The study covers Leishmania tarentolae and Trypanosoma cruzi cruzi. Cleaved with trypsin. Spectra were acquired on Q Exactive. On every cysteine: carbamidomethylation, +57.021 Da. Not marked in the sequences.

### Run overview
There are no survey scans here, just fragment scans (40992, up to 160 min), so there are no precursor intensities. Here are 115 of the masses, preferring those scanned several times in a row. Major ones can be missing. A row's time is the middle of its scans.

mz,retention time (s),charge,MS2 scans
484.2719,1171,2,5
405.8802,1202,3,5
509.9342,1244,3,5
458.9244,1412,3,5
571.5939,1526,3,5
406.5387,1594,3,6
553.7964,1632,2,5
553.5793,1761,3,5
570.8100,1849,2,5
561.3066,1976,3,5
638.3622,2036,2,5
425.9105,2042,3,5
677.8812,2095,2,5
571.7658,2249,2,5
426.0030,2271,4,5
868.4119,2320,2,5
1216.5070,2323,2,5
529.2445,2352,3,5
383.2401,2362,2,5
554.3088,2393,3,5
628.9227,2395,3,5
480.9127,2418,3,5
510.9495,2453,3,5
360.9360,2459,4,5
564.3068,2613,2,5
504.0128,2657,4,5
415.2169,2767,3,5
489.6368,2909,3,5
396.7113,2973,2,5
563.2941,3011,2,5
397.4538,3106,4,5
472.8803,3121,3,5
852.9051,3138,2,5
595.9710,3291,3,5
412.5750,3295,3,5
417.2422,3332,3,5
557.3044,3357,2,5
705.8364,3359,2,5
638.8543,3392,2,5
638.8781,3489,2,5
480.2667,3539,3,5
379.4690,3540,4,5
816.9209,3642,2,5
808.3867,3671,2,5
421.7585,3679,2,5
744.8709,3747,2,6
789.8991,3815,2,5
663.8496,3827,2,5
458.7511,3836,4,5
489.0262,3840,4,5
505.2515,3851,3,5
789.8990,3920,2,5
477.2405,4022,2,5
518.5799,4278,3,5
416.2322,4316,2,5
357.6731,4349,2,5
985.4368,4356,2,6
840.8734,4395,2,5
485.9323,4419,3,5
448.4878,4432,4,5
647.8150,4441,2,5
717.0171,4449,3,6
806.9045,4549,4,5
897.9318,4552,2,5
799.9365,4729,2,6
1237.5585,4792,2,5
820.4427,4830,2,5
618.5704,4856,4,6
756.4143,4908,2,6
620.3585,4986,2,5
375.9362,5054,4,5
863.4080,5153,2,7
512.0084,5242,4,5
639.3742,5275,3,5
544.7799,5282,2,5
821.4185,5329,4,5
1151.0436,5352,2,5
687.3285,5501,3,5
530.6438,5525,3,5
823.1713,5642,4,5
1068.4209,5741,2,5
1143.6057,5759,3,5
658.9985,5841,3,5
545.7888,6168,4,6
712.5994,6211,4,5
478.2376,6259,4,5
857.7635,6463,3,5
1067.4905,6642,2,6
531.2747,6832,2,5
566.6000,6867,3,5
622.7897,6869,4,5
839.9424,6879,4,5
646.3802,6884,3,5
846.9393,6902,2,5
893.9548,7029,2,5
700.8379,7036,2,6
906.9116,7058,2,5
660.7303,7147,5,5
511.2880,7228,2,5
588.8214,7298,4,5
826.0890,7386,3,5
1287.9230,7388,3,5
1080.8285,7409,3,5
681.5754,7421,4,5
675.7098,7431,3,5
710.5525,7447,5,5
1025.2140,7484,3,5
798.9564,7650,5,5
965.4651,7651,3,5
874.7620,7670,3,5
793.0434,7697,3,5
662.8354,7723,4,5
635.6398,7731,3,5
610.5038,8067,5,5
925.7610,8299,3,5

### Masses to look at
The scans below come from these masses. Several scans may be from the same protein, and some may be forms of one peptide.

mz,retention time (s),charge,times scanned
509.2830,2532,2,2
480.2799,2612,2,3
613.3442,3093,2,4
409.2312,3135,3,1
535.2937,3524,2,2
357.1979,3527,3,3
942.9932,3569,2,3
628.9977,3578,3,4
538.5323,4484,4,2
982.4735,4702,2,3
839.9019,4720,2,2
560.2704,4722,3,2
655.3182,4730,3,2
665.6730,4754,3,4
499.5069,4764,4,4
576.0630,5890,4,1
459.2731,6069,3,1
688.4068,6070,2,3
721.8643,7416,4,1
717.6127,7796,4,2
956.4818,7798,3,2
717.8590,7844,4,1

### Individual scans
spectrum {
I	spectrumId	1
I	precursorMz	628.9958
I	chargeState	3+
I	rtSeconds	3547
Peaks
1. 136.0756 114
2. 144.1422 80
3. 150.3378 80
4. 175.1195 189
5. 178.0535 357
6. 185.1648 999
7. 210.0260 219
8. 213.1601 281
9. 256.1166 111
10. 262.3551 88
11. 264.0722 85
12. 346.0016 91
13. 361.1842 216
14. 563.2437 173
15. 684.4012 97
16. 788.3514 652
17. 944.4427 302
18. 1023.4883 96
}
Suggested sequence: LVNSLTGQKGVPQSDGER
Confidence: 90%
Peak annotations: 185.16 a2, 788.35 y7, 944.44 y9, 213.16 b2, 361.18 y3, 175.12 y1, 563.24 y5

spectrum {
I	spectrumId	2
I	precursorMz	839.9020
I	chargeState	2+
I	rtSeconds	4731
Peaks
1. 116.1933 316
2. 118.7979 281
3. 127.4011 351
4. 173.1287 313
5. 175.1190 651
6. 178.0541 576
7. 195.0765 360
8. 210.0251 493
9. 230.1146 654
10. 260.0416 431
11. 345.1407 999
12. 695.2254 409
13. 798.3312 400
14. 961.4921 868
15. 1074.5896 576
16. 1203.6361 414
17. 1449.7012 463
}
Suggested sequence: TQDMELSKEEEALR
Confidence: 90%
Peak annotations: 345.14 b3, 961.49 y8, 230.11 b2, 175.12 y1, 1074.59 y9, 1449.70 y12, 1203.64 y10

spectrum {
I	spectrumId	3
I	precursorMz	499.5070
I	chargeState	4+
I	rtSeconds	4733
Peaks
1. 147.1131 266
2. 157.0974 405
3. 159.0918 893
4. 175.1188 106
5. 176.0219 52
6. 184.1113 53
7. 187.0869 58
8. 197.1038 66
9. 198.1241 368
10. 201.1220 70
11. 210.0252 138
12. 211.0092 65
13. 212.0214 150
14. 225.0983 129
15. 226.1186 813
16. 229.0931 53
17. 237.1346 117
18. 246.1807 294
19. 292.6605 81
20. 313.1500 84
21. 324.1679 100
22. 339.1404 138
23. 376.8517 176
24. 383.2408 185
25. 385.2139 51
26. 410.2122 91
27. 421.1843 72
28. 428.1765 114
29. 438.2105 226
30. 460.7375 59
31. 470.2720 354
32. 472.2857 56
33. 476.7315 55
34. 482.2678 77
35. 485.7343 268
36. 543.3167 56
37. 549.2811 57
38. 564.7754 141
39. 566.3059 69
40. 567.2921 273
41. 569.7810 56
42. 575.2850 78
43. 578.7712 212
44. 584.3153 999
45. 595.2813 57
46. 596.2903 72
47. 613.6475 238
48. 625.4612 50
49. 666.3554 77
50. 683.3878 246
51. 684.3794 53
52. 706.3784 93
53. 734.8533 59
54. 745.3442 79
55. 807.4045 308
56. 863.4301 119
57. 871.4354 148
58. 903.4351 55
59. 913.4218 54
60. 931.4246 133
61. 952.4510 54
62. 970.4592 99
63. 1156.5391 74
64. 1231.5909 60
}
Suggested sequence: GVPQSDGERLSWVNSHVK
Confidence: 99%
Peak annotations: 584.32 y5, 159.09 immonium W, 226.12 int PQ, 157.10 b2, 198.12 int PQ-CO, 470.27 y4, 807.40 y14^2, 246.18 y2, 567.29 y5-NH3, 147.11 y1, 683.39 y6, 613.65 y16^3, 438.21 int VNSH, 383.24 y3, 871.44 y15^2, 339.14 int NSH, 225.10 int SH, 237.13 int HV, 428.18 int PQSD, 324.17 int SHV, 706.38 y12^2, 313.15 int PQS, 292.66 y5^2, 666.36 y6-NH3, 201.12 int LS, 566.31 y5-H2O, 197.10 int SH-CO

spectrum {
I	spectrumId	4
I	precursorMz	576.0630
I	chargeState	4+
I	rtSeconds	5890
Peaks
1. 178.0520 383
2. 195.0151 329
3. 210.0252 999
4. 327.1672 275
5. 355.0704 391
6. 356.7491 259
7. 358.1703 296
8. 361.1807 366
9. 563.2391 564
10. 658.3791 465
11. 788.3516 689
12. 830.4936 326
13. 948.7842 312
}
Against scan 1, the neutral mass is about 416.26 Da heavier. Recurring here: scan 1's y3, y5 and y7.
Suggested sequence: LFRLVNSLTGQKGVPQSDGER
Confidence: 60%
Peak annotations: 788.35 y7, 563.24 y5, 361.18 y3, 830.49 b7

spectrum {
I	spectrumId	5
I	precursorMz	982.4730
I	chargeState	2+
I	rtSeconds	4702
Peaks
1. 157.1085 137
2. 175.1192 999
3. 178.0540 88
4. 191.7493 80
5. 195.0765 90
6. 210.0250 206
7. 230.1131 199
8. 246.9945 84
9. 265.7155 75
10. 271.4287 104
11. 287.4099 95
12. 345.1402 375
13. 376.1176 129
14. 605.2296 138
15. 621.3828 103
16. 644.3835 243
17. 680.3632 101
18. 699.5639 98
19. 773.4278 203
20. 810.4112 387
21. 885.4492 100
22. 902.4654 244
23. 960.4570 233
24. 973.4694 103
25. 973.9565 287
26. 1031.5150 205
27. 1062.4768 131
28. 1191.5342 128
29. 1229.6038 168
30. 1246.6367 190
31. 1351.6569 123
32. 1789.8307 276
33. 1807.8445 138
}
Relative to scan 2, this peptide measures about 285.14 Da heavier. The peaks in common include scan 2's b2, b3 and y1. Moved by the same mass: that scan's y8 to 1246.64 (y10 here).
Suggested sequence: TQDMELSKEEEALRER
Confidence: 99%
Peak annotations: 175.12 y1, 810.41 y13^2, 345.14 b3, 973.96 prec-NH3^2, 1789.83 b15, 902.47 y7, 644.38 y5, 1031.52 y8, 773.43 y6, 230.11 b2, 1246.64 y10, 1229.60 y10-NH3, 605.23 b5, 157.11 y1-H2O, 1062.48 b9, 376.12 int DME, 1191.53 b10, 973.47 prec-H2O^2, 680.36 y11^2, 885.45 y7-NH3

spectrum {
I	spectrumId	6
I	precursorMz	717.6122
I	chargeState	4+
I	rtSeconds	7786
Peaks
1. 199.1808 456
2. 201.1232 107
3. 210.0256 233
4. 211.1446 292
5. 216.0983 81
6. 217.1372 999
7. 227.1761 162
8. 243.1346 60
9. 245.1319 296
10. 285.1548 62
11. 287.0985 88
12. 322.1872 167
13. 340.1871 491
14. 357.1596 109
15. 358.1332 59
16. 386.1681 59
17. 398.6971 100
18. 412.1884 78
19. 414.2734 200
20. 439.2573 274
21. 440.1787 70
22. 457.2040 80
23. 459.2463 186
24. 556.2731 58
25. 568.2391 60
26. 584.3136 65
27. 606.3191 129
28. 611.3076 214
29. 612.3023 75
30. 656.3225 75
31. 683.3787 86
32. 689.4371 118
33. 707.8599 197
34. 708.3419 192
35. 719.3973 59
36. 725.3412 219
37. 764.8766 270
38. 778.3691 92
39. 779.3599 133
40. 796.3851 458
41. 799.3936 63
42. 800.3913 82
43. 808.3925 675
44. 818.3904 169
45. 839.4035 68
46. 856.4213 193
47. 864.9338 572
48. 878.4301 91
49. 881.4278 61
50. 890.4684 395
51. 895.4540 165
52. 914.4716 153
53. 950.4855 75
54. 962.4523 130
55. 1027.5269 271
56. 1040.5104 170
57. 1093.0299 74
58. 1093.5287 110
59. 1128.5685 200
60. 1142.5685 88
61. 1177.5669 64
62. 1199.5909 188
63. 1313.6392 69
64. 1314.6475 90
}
Suggested sequence: IMPLEVGDNAVLSNSQATHGNLFHFR
Confidence: 99%
Peak annotations: 217.14 a2, 808.39 y14^2, 864.93 y15^2, 340.19 int PLE, 890.47 y7, 245.13 b2, 211.14 int PL, 439.26 int PLEV, 1027.53 y8, 764.88 y13^2, 611.31 int PLEVGD, 1128.57 y9, 707.86 y12^2, 856.42 y15-NH3^2, 1199.59 y10, 459.25 y3, 1040.51 b10, 322.19 y2, 914.47 y16^2, 606.32 y4, 1093.53 y20^2 M+1, 201.12 int LS, 287.10 int GDN, 1142.57 y21^2, 683.38 b6, 216.10 int SQ, 1093.03 y20^2, 584.31 b5, 799.39 y14-H2O^2, 285.15 int NAV, 243.13 int LE, 386.17 int VGDN, 719.40 y5, 556.27 y9-NH3^2

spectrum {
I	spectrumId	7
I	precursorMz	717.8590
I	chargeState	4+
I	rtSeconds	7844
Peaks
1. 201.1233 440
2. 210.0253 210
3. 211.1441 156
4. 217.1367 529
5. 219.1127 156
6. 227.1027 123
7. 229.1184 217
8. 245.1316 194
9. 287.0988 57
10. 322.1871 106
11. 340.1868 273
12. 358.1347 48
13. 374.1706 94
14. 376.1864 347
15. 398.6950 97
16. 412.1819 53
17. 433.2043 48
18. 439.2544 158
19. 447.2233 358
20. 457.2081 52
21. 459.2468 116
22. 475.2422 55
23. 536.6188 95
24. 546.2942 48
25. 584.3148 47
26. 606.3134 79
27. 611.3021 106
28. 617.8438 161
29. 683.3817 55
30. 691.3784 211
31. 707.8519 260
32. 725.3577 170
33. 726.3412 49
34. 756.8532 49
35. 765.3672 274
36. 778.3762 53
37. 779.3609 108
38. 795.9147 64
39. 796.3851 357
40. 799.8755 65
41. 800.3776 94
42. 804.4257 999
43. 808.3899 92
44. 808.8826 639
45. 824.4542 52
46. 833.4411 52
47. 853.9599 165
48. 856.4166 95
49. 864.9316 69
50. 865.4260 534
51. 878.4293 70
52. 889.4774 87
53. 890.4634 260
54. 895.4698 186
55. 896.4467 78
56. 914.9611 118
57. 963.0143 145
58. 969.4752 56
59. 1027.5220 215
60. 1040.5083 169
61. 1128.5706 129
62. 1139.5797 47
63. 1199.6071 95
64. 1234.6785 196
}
Compared with scan 6, this peptide measures about 0.99 Da heavier. Recurring here: scan 6's y2, y3, y4, y7, y8, y9, y10 and y12^2. Moved by the same mass, divided by the ion's charge: scan 6's y13^2 to 765.37, y14^2 to 808.88, y15^2 to 865.43, y16^2 to 914.96.
Suggested sequence: IMPLEVGDNAVLSN[Deamidated]SQATHGNLFHFR
Confidence: 98%
Peak annotations: 808.88 y14^2, 865.43 y15^2, 217.14 a2, 765.37 y13^2, 340.19 int PLE, 707.85 y12^2, 890.46 y7, 1027.52 y8, 245.13 b2, 1040.51 b10, 439.25 int PLEV, 1128.57 y9, 914.96 y16^2, 459.25 y3, 322.19 y2, 611.30 int PLEVGD, 856.42 y15-H2O^2, 1199.61 y10, 800.38 y14-H2O^2 M+1, 606.31 y4, 799.88 y14-H2O^2, 287.10 int GDN, 969.48 b9, 683.38 b6, 833.44 y6, 756.85 y13-NH3^2, 358.13 int GDNA, 584.31 b5, 1139.58 b11

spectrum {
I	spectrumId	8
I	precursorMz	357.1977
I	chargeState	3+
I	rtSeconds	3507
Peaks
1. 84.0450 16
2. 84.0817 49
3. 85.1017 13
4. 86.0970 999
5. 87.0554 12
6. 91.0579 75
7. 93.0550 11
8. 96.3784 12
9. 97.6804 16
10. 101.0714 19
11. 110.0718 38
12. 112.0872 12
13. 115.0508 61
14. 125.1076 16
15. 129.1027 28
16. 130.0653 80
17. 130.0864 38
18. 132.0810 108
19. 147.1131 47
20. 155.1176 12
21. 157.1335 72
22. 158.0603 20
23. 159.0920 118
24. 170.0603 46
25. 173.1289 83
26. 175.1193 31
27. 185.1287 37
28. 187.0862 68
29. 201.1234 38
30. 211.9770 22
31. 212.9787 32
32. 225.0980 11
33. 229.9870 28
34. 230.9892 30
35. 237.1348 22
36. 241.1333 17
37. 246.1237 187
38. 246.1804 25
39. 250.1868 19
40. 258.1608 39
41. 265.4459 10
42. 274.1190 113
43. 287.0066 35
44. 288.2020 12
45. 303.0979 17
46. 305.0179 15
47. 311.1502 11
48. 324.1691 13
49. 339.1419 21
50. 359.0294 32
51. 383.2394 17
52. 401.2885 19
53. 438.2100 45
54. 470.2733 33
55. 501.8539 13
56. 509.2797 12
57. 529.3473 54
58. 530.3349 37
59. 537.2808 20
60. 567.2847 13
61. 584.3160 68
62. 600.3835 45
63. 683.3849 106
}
Against scan 3, this peptide measures about 925.43 Da lighter. Shared peaks include that scan's y1, y2, y3, y4, y5 and y6.
Suggested sequence: LSWVNSHVK
Confidence: 99%
Peak annotations: 86.10 immonium L/I, 246.12 int SW-CO, 159.09 immonium W, 274.12 int SW, 683.38 y6, 173.13 a2, 584.32 y5, 84.08 immonium K-NH3, 147.11 y1, 438.21 int VNSH, 130.09 y1-NH3, 201.12 b2, 110.07 immonium H, 470.27 y4, 129.10 y1-H2O, 246.18 y2, 237.13 int HV, 339.14 int NSH, 383.24 y3, 567.28 y5-NH3, 324.17 int SHV, 87.06 immonium N, 225.10 int SH

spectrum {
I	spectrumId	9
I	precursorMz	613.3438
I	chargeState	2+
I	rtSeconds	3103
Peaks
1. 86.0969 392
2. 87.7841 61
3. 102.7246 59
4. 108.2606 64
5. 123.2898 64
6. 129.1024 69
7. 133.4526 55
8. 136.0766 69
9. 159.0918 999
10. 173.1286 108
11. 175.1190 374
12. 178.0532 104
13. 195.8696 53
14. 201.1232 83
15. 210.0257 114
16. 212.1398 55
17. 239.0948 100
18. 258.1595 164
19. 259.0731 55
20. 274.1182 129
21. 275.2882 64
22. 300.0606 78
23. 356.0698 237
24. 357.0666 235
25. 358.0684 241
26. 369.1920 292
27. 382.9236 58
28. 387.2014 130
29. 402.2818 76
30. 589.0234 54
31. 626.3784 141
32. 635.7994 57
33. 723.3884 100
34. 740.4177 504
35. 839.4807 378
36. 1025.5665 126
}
Against scan 8, this peptide measures about 156.10 Da heavier. Shared peaks include that scan's b2. Shifted by that mass: that scan's y2 to 402.28 (y3 here), y4 to 626.38 (y5 here), y5 to 740.42 (y6 here), y6 to 839.48 (y7 here).
Suggested sequence: LSWVNSHVKR
Confidence: 99%
Peak annotations: 159.09 immonium W, 740.42 y6, 86.10 immonium L/I, 839.48 y7, 175.12 y1, 369.19 b3-H2O, 626.38 y5, 387.20 b3, 274.12 int SW, 1025.57 y8, 173.13 a2, 723.39 y6-NH3, 201.12 b2, 402.28 y3

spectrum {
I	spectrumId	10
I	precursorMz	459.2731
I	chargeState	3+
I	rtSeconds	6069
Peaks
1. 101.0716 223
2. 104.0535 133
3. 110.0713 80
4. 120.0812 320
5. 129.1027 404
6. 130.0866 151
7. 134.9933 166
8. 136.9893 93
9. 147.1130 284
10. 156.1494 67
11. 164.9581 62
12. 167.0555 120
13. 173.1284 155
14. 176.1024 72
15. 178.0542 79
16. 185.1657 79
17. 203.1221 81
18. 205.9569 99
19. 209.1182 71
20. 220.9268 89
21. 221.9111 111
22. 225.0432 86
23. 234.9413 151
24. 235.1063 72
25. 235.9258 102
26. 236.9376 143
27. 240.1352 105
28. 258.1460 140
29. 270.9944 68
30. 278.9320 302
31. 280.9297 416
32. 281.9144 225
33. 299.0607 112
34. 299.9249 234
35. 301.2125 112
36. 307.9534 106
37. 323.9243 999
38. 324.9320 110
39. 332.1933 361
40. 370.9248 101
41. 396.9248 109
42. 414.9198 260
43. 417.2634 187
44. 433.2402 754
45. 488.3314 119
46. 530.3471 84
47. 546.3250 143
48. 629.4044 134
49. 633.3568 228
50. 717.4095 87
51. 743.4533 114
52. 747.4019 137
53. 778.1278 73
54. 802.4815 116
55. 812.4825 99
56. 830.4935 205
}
Suggested sequence: LFRLVNSLTGQK
Confidence: 99%
Peak annotations: 433.24 y4, 129.10 y1-H2O, 332.19 y3, 120.08 immonium F, 147.11 y1, 633.36 y6, 101.07 immonium Q, 830.49 b7, 417.26 b3, 130.09 y1-NH3, 546.33 y5, 258.15 y2-NH3, 747.40 y7, 743.45 b6, 812.48 b7-H2O, 530.35 b4

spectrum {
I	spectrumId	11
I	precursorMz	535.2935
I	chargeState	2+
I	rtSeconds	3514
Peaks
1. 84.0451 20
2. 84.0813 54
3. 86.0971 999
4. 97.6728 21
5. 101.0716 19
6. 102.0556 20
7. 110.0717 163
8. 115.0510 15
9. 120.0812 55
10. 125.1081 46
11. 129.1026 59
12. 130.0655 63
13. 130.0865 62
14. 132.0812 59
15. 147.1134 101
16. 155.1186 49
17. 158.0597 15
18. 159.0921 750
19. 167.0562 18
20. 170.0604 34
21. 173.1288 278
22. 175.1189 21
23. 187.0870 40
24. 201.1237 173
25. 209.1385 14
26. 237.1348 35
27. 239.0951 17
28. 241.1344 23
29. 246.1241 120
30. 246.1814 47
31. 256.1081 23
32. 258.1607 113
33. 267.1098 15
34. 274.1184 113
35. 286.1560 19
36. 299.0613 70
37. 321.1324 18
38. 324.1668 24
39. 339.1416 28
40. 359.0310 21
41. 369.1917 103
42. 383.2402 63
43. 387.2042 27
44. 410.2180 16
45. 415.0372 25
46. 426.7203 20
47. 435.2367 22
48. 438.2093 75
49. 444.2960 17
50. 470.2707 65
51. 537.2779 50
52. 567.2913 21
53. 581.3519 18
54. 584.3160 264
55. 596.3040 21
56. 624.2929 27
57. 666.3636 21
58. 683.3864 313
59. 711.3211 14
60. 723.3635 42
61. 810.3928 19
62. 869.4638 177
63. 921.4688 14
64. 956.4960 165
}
Same neutral mass as scan 8, in a different charge state and at about the same time. The peaks in common include that scan's b2, y1, y2, y3, y4, y5 and y6.
Suggested sequence: LSWVNSHVK
Confidence: 99%
Peak annotations: 86.10 immonium L/I, 159.09 immonium W, 683.39 y6, 173.13 a2, 584.32 y5, 869.46 y7, 201.12 b2, 956.50 y8, 110.07 immonium H, 246.12 int SW-CO, 258.16 int WV-CO, 274.12 int SW, 369.19 b3-H2O, 147.11 y1, 438.21 int VNSH, 470.27 y4, 383.24 y3, 130.09 y1-NH3, 129.10 y1-H2O, 84.08 immonium K-NH3, 246.18 y2, 237.13 int HV, 339.14 int NSH, 387.20 b3, 324.17 int SHV, 256.11 int SW-H2O, 435.24 y7^2, 567.29 y5-NH3, 666.36 y6-NH3, 426.72 y7-NH3^2, 286.16 int WV, 321.13 int NSH-H2O, 209.14 int HV-CO

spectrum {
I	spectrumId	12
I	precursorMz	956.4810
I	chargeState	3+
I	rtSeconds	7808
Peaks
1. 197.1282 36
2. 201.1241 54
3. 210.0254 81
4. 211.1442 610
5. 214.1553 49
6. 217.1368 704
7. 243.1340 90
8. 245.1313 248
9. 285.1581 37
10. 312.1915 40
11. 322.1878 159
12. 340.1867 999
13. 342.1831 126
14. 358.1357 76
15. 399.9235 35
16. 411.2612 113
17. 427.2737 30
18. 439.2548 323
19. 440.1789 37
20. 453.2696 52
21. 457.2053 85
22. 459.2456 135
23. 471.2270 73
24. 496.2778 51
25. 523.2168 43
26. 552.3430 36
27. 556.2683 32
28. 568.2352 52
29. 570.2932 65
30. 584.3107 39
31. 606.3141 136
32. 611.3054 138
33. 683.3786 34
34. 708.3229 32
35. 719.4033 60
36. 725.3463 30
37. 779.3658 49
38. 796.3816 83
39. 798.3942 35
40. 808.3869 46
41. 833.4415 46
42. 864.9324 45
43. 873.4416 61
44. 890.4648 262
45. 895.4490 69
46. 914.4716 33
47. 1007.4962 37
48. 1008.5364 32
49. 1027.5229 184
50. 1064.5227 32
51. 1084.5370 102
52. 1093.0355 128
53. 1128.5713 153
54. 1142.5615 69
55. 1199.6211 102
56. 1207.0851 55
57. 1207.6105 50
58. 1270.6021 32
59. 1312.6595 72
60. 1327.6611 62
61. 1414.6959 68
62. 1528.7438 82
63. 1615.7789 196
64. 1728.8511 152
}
The same neutral mass as scan 6, at another charge and at about the same time. Shared peaks include scan 6's y7, y8, y9, y14^2, y15^2, y16^2, y20^2 and y21^2.
Suggested sequence: IMPLEVGDNAVLSNSQATHGNLFHFR
Confidence: 99%
Peak annotations: 340.19 int PLE, 217.14 a2, 211.14 int PL, 439.25 int PLEV, 890.46 y7, 245.13 b2, 1615.78 y14, 1027.52 y8, 322.19 y2, 1128.57 y9, 1728.85 y15, 611.31 int PLEVGD, 606.31 y4, 459.25 y3, 1093.04 y20^2, 342.18 b3, 1199.62 y10, 243.13 int LE, 1528.74 y13, 358.14 int GDNA, 471.23 int MPLE, 1142.56 y21^2, 1414.70 y12, 1327.66 y11, 873.44 y7-NH3, 719.40 y5, 1207.09 y22^2, 201.12 int LS, 496.28 int PLEVG, 808.39 y14^2, 833.44 y6, 864.93 y15^2, 584.31 b5, 285.16 int NAV, 683.38 b6, 914.47 y16^2, 1064.52 y19^2, 556.27 y9-NH3^2

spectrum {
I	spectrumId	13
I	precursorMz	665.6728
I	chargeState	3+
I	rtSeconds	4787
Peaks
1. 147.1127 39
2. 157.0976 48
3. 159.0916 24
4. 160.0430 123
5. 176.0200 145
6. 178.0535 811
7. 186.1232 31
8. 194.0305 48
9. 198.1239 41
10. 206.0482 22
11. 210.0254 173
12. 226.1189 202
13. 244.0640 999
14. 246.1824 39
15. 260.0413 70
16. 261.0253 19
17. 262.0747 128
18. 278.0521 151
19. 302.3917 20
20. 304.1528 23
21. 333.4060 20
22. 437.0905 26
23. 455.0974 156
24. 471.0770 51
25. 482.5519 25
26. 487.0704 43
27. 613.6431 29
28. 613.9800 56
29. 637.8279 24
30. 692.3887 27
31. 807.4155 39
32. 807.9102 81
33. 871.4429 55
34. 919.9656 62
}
Same neutral mass as scan 3, in a different charge state. Recurring here: that scan's b2, y1, y2, y14^2, y15^2 and y16^3.
Suggested sequence: GVPQSDGERLSWVNSHVK
Confidence: 90%
Peak annotations: 919.97 y16^2, 613.98 y16^3 M+1, 871.44 y15^2, 157.10 b2, 246.18 y2, 807.42 y14^2, 147.11 y1, 613.64 y16^3, 159.09 immonium W

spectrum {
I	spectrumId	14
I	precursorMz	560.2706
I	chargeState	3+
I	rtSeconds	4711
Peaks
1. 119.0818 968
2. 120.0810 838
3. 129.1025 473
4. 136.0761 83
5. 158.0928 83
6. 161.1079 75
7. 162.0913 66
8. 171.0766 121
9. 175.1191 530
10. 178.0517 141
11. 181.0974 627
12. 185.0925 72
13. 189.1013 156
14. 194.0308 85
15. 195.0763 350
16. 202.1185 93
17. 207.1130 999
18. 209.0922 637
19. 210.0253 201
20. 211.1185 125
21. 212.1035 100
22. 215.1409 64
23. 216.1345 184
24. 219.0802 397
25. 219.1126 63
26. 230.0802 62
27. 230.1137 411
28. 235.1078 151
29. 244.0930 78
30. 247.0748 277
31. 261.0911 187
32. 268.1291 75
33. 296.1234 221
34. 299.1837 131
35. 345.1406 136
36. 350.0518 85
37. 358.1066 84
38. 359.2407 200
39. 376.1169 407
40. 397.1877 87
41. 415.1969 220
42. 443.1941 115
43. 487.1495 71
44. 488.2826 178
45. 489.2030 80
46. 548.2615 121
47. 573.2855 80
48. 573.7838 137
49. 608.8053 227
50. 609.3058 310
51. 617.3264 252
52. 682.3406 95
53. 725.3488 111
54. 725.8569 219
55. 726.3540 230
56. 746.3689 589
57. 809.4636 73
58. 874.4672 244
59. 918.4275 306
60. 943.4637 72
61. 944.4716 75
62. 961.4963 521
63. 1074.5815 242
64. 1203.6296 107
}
The same neutral mass as scan 2, in a different charge state and at about the same time. Recurring here: that scan's b2, b3, y1, y8, y9 and y10.
Suggested sequence: TQDMELSKEEEALR
Confidence: 99%
Peak annotations: 746.37 y6, 175.12 y1, 961.50 y8, 230.11 b2, 376.12 int DME, 617.33 y5, 874.47 y7, 1074.58 y9, 359.24 y3, 488.28 y4, 345.14 b3, 725.35 y12^2, 1203.63 y10, 212.10 b2-H2O, 202.12 a2, 358.11 int DME-H2O, 158.09 y1-NH3, 489.20 int DMEL, 944.47 y8-NH3

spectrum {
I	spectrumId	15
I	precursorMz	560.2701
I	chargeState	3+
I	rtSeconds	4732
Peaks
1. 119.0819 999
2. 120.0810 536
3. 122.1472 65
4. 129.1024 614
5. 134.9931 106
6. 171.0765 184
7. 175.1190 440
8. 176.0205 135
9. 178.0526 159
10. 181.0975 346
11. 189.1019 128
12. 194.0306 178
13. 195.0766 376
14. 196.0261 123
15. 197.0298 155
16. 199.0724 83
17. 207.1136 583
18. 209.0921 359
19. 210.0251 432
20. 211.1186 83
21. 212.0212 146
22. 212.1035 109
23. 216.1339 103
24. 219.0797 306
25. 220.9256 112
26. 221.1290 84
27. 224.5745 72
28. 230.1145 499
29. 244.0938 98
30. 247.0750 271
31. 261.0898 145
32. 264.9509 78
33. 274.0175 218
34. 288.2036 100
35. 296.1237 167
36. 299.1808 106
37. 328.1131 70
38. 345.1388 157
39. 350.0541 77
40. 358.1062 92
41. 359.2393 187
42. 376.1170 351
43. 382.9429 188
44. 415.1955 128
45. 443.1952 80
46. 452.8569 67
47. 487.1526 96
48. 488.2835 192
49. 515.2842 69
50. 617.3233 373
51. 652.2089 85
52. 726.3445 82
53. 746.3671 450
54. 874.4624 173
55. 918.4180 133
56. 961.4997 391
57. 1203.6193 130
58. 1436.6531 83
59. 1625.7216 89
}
The same neutral mass as scan 2, in a different charge state and at about the same time. Recurring here: that scan's b2, b3, y1, y8 and y10.
Suggested sequence: TQDMELSKEEEALR
Confidence: 99%
Peak annotations: 230.11 b2, 746.37 y6, 175.12 y1, 961.50 y8, 617.32 y5, 376.12 int DME, 488.28 y4, 359.24 y3, 874.46 y7, 345.14 b3, 1203.62 y10, 212.10 b2-H2O, 288.20 y2, 358.11 int DME-H2O, 328.11 b3-NH3

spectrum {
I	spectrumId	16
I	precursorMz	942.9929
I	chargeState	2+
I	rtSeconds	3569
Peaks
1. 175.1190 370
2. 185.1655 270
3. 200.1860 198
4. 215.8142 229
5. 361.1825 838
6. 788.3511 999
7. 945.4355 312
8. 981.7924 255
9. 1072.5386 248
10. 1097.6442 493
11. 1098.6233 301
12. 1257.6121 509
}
The same neutral mass as scan 1, in a different charge state and at about the same time. The peaks in common include scan 1's y1, y3 and y7.
Suggested sequence: LVNSLTGQKGVPQSDGER
Confidence: 90%
Peak annotations: 788.35 y7, 361.18 y3, 1257.61 y12, 175.12 y1, 185.17 a2, 1072.54 y10

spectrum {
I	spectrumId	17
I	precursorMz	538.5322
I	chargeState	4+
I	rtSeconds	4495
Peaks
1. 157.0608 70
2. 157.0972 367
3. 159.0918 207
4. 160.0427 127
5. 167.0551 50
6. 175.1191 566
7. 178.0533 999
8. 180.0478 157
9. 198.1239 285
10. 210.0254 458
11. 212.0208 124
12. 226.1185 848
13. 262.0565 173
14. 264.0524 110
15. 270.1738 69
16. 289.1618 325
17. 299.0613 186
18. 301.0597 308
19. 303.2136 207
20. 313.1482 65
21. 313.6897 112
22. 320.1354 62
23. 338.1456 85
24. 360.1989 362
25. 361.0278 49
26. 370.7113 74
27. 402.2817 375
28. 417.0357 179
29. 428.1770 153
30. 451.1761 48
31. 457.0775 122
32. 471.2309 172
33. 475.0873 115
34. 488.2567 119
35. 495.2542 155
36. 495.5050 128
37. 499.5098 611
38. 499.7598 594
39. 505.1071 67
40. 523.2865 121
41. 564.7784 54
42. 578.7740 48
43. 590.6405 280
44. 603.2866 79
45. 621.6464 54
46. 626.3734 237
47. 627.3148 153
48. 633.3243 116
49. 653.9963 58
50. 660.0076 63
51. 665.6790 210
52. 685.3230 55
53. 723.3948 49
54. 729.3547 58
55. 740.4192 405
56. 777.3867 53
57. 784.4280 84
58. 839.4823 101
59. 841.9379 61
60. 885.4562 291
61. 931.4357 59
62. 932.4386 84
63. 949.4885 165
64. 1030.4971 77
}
Against scan 3, the neutral mass is about 156.10 Da heavier. Recurring here: scan 3's b2. Shifted by that mass, divided by the ion's charge: that scan's y1 to 303.21 (y2 here), y2 to 402.28 (y3 here), y4 to 626.37 (y5 here), y5 to 740.42 (y6 here), y5^2 to 370.71 (y6^2 here).
Suggested sequence: GVPQSDGERLSWVNSHVKR
Confidence: 99%
Peak annotations: 499.51 y17^4, 499.76 y17^4 M+1, 175.12 y1, 740.42 y6, 402.28 y3, 157.10 b2, 885.46 y15^2, 590.64 y15^3, 626.37 y5, 665.68 y17^3, 159.09 immonium W, 303.21 y2, 949.49 y16^2, 428.18 int PQSD, 523.29 y13^3, 633.32 y16^3, 313.69 y5^2, 839.48 y7, 784.43 y13^2, 370.71 y6^2, 270.17 y4^2, 313.15 int PQS, 841.94 y14^2, 723.39 y6-NH3

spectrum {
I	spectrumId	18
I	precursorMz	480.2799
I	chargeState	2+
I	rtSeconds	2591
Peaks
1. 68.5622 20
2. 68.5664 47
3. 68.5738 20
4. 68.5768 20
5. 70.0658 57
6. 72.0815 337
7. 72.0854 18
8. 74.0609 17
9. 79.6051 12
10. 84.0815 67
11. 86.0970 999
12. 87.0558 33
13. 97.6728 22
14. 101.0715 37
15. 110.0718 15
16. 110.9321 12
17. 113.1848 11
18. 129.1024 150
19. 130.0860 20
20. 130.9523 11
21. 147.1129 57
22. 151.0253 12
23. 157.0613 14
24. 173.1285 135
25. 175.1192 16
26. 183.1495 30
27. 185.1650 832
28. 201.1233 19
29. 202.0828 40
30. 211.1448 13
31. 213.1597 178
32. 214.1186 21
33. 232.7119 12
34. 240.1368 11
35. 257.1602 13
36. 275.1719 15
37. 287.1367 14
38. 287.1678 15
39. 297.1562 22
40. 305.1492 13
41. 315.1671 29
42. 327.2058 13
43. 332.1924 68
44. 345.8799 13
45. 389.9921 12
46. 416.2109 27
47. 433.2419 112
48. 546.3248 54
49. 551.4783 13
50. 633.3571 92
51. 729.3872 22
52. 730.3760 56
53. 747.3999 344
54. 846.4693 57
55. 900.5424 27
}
Compared with scan 10, the neutral mass is about 416.25 Da lighter. Shared peaks include scan 10's y1, y3, y4, y5, y6 and y7. Moved by the same mass: scan 10's b6 to 327.21 (b3 here).
Suggested sequence: LVNSLTGQK
Confidence: 99%
Peak annotations: 86.10 immonium L/I, 185.17 a2, 747.40 y7, 72.08 immonium V, 213.16 b2, 129.10 y1-H2O, 173.13 int SL-CO, 433.24 y4, 633.36 y6, 332.19 y3, 84.08 immonium K-NH3, 147.11 y1, 846.47 y8, 730.38 y7-NH3, 546.32 y5, 202.08 int NS, 101.07 immonium Q, 87.06 immonium N, 315.17 y3-NH3, 416.21 y4-NH3, 729.39 y7-H2O, 214.12 int VN, 130.09 y1-NH3, 201.12 int SL, 74.06 immonium T, 275.17 y2, 287.14 int TGQ, 257.16 y2-H2O, 327.21 b3

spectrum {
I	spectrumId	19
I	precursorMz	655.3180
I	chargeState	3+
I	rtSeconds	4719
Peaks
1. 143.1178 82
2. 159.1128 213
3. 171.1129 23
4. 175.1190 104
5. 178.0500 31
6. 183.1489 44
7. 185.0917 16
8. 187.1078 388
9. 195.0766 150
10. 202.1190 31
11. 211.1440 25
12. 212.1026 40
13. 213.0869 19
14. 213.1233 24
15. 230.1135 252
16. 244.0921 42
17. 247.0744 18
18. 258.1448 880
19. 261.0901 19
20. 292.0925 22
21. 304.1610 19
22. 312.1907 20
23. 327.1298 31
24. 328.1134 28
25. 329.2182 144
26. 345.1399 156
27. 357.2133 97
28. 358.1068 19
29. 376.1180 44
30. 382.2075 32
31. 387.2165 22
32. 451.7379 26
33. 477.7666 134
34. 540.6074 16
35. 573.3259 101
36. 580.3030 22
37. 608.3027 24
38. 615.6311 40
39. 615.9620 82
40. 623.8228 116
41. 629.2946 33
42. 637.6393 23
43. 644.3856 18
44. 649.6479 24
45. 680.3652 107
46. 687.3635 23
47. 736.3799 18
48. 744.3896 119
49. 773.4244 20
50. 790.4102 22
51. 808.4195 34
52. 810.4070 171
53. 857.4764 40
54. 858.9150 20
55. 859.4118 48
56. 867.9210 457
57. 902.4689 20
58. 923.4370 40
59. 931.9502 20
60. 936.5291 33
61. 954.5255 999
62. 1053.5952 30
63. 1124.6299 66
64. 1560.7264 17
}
The same neutral mass as scan 5, at another charge and at about the same time. Recurring here: scan 5's b2, b3, y1, y5, y6, y7, y11^2 and y13^2.
Suggested sequence: TQDMELSKEEEALRER
Confidence: 99%
Peak annotations: 867.92 y14^2, 230.11 b2, 810.41 y13^2, 345.14 b3, 329.22 int LSK, 623.82 y10^2, 680.37 y11^2, 175.12 y1, 859.41 y14-NH3^2, 376.12 int DME, 212.10 b2-H2O, 923.44 y15-NH3^2, 327.13 b3-H2O, 202.12 a2, 328.11 b3-NH3, 451.74 y7^2, 649.65 prec-NH3^3, 387.22 y6^2, 580.30 y9^2, 902.47 y7, 858.92 y14-H2O^2, 931.95 y15^2, 773.42 y6, 358.11 int DME-H2O, 213.09 b2-NH3, 304.16 y2, 644.39 y5, 736.38 y12-NH3^2, 540.61 y13^3

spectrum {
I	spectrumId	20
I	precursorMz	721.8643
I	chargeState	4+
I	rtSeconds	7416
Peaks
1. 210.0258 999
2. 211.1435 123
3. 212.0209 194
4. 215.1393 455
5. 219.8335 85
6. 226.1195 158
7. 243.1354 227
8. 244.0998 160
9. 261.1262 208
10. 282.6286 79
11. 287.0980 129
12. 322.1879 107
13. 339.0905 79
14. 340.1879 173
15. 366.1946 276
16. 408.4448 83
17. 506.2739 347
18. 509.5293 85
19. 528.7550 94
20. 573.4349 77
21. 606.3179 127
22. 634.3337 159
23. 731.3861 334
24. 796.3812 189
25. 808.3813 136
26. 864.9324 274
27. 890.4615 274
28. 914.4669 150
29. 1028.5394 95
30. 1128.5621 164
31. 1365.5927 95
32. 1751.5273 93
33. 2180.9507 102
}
Suggested sequence: IM[Oxidation]PLEVGDNAVLSNSQATHGNLFHFR as its M+1 isotope
Confidence: 90%
Peak annotations: 864.93 y15^2, 890.46 y7, 261.13 b2, 340.19 int PLE, 1128.56 y9, 914.47 y16^2, 808.38 y14^2, 287.10 int GDN, 606.32 y4, 322.19 y2

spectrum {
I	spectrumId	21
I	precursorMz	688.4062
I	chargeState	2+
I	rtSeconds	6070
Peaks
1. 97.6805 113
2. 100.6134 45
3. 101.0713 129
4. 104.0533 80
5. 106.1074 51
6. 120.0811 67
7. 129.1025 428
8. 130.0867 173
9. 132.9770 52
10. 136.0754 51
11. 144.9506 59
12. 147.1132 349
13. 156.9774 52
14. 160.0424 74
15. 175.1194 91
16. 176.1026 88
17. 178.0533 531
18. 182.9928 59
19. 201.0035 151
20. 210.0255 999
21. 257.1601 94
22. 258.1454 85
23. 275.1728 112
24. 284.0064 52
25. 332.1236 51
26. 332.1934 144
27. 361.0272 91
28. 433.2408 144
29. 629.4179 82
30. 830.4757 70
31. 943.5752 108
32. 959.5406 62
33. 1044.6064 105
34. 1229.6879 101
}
Same neutral mass as scan 10, in a different charge state and at about the same time. Recurring here: scan 10's b7, y1, y3 and y4.
Suggested sequence: LFRLVNSLTGQK
Confidence: 99%
Peak annotations: 129.10 y1-H2O, 147.11 y1, 130.09 y1-NH3, 433.24 y4, 332.19 y3, 101.07 immonium Q, 275.17 y2, 943.58 b8, 1044.61 b9, 1229.69 b11, 257.16 y2-H2O, 258.15 y2-NH3, 629.42 b5, 830.48 b7, 120.08 immonium F, 959.54 y9

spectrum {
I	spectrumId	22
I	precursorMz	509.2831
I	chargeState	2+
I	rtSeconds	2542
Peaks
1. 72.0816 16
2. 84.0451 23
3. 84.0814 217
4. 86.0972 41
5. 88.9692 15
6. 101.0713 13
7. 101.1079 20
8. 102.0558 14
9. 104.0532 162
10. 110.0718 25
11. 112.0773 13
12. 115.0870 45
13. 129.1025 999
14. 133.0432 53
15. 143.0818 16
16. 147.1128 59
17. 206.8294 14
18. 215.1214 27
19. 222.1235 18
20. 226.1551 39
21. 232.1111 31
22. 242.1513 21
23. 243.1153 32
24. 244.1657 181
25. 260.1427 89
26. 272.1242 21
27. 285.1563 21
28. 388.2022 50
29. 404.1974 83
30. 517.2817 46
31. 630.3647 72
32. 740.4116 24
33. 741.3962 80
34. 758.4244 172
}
Suggested sequence: MKQLLCPK
Confidence: 99%
Peak annotations: 129.10 y1-H2O, 84.08 immonium K-NH3, 244.17 y2, 758.42 y6, 104.05 immonium M, 260.14 b2, 404.20 y3, 741.40 y6-NH3, 630.36 y5, 147.11 y1, 133.04 immonium C(cam), 388.20 b3, 517.28 y4, 86.10 immonium L/I, 226.16 y2-H2O, 243.12 b2-NH3, 84.05 immonium Q-NH3, 101.11 immonium K, 101.07 immonium Q

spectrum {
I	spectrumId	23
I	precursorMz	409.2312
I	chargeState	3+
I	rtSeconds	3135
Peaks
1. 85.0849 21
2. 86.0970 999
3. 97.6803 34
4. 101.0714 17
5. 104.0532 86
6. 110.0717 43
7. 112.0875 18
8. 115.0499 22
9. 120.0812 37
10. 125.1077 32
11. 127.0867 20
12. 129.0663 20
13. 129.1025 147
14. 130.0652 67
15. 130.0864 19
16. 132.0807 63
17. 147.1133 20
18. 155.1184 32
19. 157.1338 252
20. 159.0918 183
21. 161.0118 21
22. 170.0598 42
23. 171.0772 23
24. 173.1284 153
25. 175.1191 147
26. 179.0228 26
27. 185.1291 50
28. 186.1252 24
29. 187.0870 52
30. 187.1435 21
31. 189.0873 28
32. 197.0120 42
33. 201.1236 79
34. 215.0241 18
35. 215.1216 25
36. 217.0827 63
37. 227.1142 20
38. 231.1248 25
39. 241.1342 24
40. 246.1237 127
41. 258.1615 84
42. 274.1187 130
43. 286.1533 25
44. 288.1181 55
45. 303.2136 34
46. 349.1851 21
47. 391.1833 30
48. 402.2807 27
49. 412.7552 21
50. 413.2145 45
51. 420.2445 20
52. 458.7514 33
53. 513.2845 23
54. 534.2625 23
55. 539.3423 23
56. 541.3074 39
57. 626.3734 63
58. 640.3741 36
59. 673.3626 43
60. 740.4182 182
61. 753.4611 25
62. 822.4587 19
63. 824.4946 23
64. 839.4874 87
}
The same neutral mass as scan 9, at another charge. Recurring here: that scan's b2, y1, y3, y5, y6 and y7.
Suggested sequence: LSWVNSHVKR
Confidence: 99%
Peak annotations: 86.10 immonium L/I, 159.09 immonium W, 740.42 y6, 173.13 a2, 175.12 y1, 274.12 int SW, 246.12 int SW-CO, 839.49 y7, 258.16 int WV-CO, 201.12 b2, 626.37 y5, 110.07 immonium H, 303.21 y2, 402.28 y3, 286.15 int WV, 539.34 y4, 513.28 y8^2, 420.24 y7^2, 822.46 y7-NH3, 112.09 immonium R-NH3
Looks chimeric with: ALTDALVKHEK, charge 3, m/z 408.90; its peaks: 147.11 y1, 185.13 b2, 413.21 y3, 541.31 y4, 640.37 y5, 753.46 y6, 824.49 y7

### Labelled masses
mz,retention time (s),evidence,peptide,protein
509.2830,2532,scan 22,MKQLLCPK,Ribosomal protein S9 (A0A640KID9)
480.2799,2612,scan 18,LVNSLTGQK,Ribosomal protein S9 (A0A640KID9)
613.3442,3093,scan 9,LSWVNSHVKR,Ribosomal protein S9 (A0A640KID9)
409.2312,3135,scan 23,LSWVNSHVKR,Ribosomal protein S9 (A0A640KID9)
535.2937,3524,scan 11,LSWVNSHVK,Ribosomal protein S9 (A0A640KID9)
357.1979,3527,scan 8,LSWVNSHVK,Ribosomal protein S9 (A0A640KID9)
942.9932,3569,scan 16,LVNSLTGQKGVPQSDGER,Ribosomal protein S9 (A0A640KID9)
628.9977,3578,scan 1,LVNSLTGQKGVPQSDGER,Ribosomal protein S9 (A0A640KID9)
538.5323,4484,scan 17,GVPQSDGERLSWVNSHVKR,Ribosomal protein S9 (A0A640KID9)
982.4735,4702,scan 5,TQDMELSKEEEALRER,Ribosomal protein S9 (A0A640KID9)
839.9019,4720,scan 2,TQDMELSKEEEALR,Ribosomal protein S9 (A0A640KID9)
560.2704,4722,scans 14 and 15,TQDMELSKEEEALR,Ribosomal protein S9 (A0A640KID9)
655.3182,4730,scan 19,TQDMELSKEEEALRER,Ribosomal protein S9 (A0A640KID9)
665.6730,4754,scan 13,GVPQSDGERLSWVNSHVK,Ribosomal protein S9 (A0A640KID9)
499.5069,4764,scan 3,GVPQSDGERLSWVNSHVK,Ribosomal protein S9 (A0A640KID9)
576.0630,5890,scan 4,LFRLVNSLTGQKGVPQSDGER (uncertain),"Ribosomal protein S9 (A0A640KID9), if the peptide is right"
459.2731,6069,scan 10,LFRLVNSLTGQK,Ribosomal protein S9 (A0A640KID9)
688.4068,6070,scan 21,LFRLVNSLTGQK,Ribosomal protein S9 (A0A640KID9)
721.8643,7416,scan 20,IM[Oxidation]PLEVGDNAVLSNSQATHGNLFHFR as its M+1 isotope,Ribosomal protein S9 (A0A640KID9)
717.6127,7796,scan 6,IMPLEVGDNAVLSNSQATHGNLFHFR,Ribosomal protein S9 (A0A640KID9)
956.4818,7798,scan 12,IMPLEVGDNAVLSNSQATHGNLFHFR,Ribosomal protein S9 (A0A640KID9)
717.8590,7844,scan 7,IMPLEVGDNAVLSN[Deamidated]SQATHGNLFHFR,Ribosomal protein S9 (A0A640KID9)

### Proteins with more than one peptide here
- Scans 1, 2, 3, 5, 6, 7, 8, 9, 10, 11, 12, 13, 14, 15, 16, 17, 18, 19, 20, 21, 22 and 23: 11 peptides of Ribosomal protein S9 (LtaPh_2314400, A0A640KID9). These scans cover residues 1-8 and 15-87 of its 441 residues. Scan 4 may belong here too.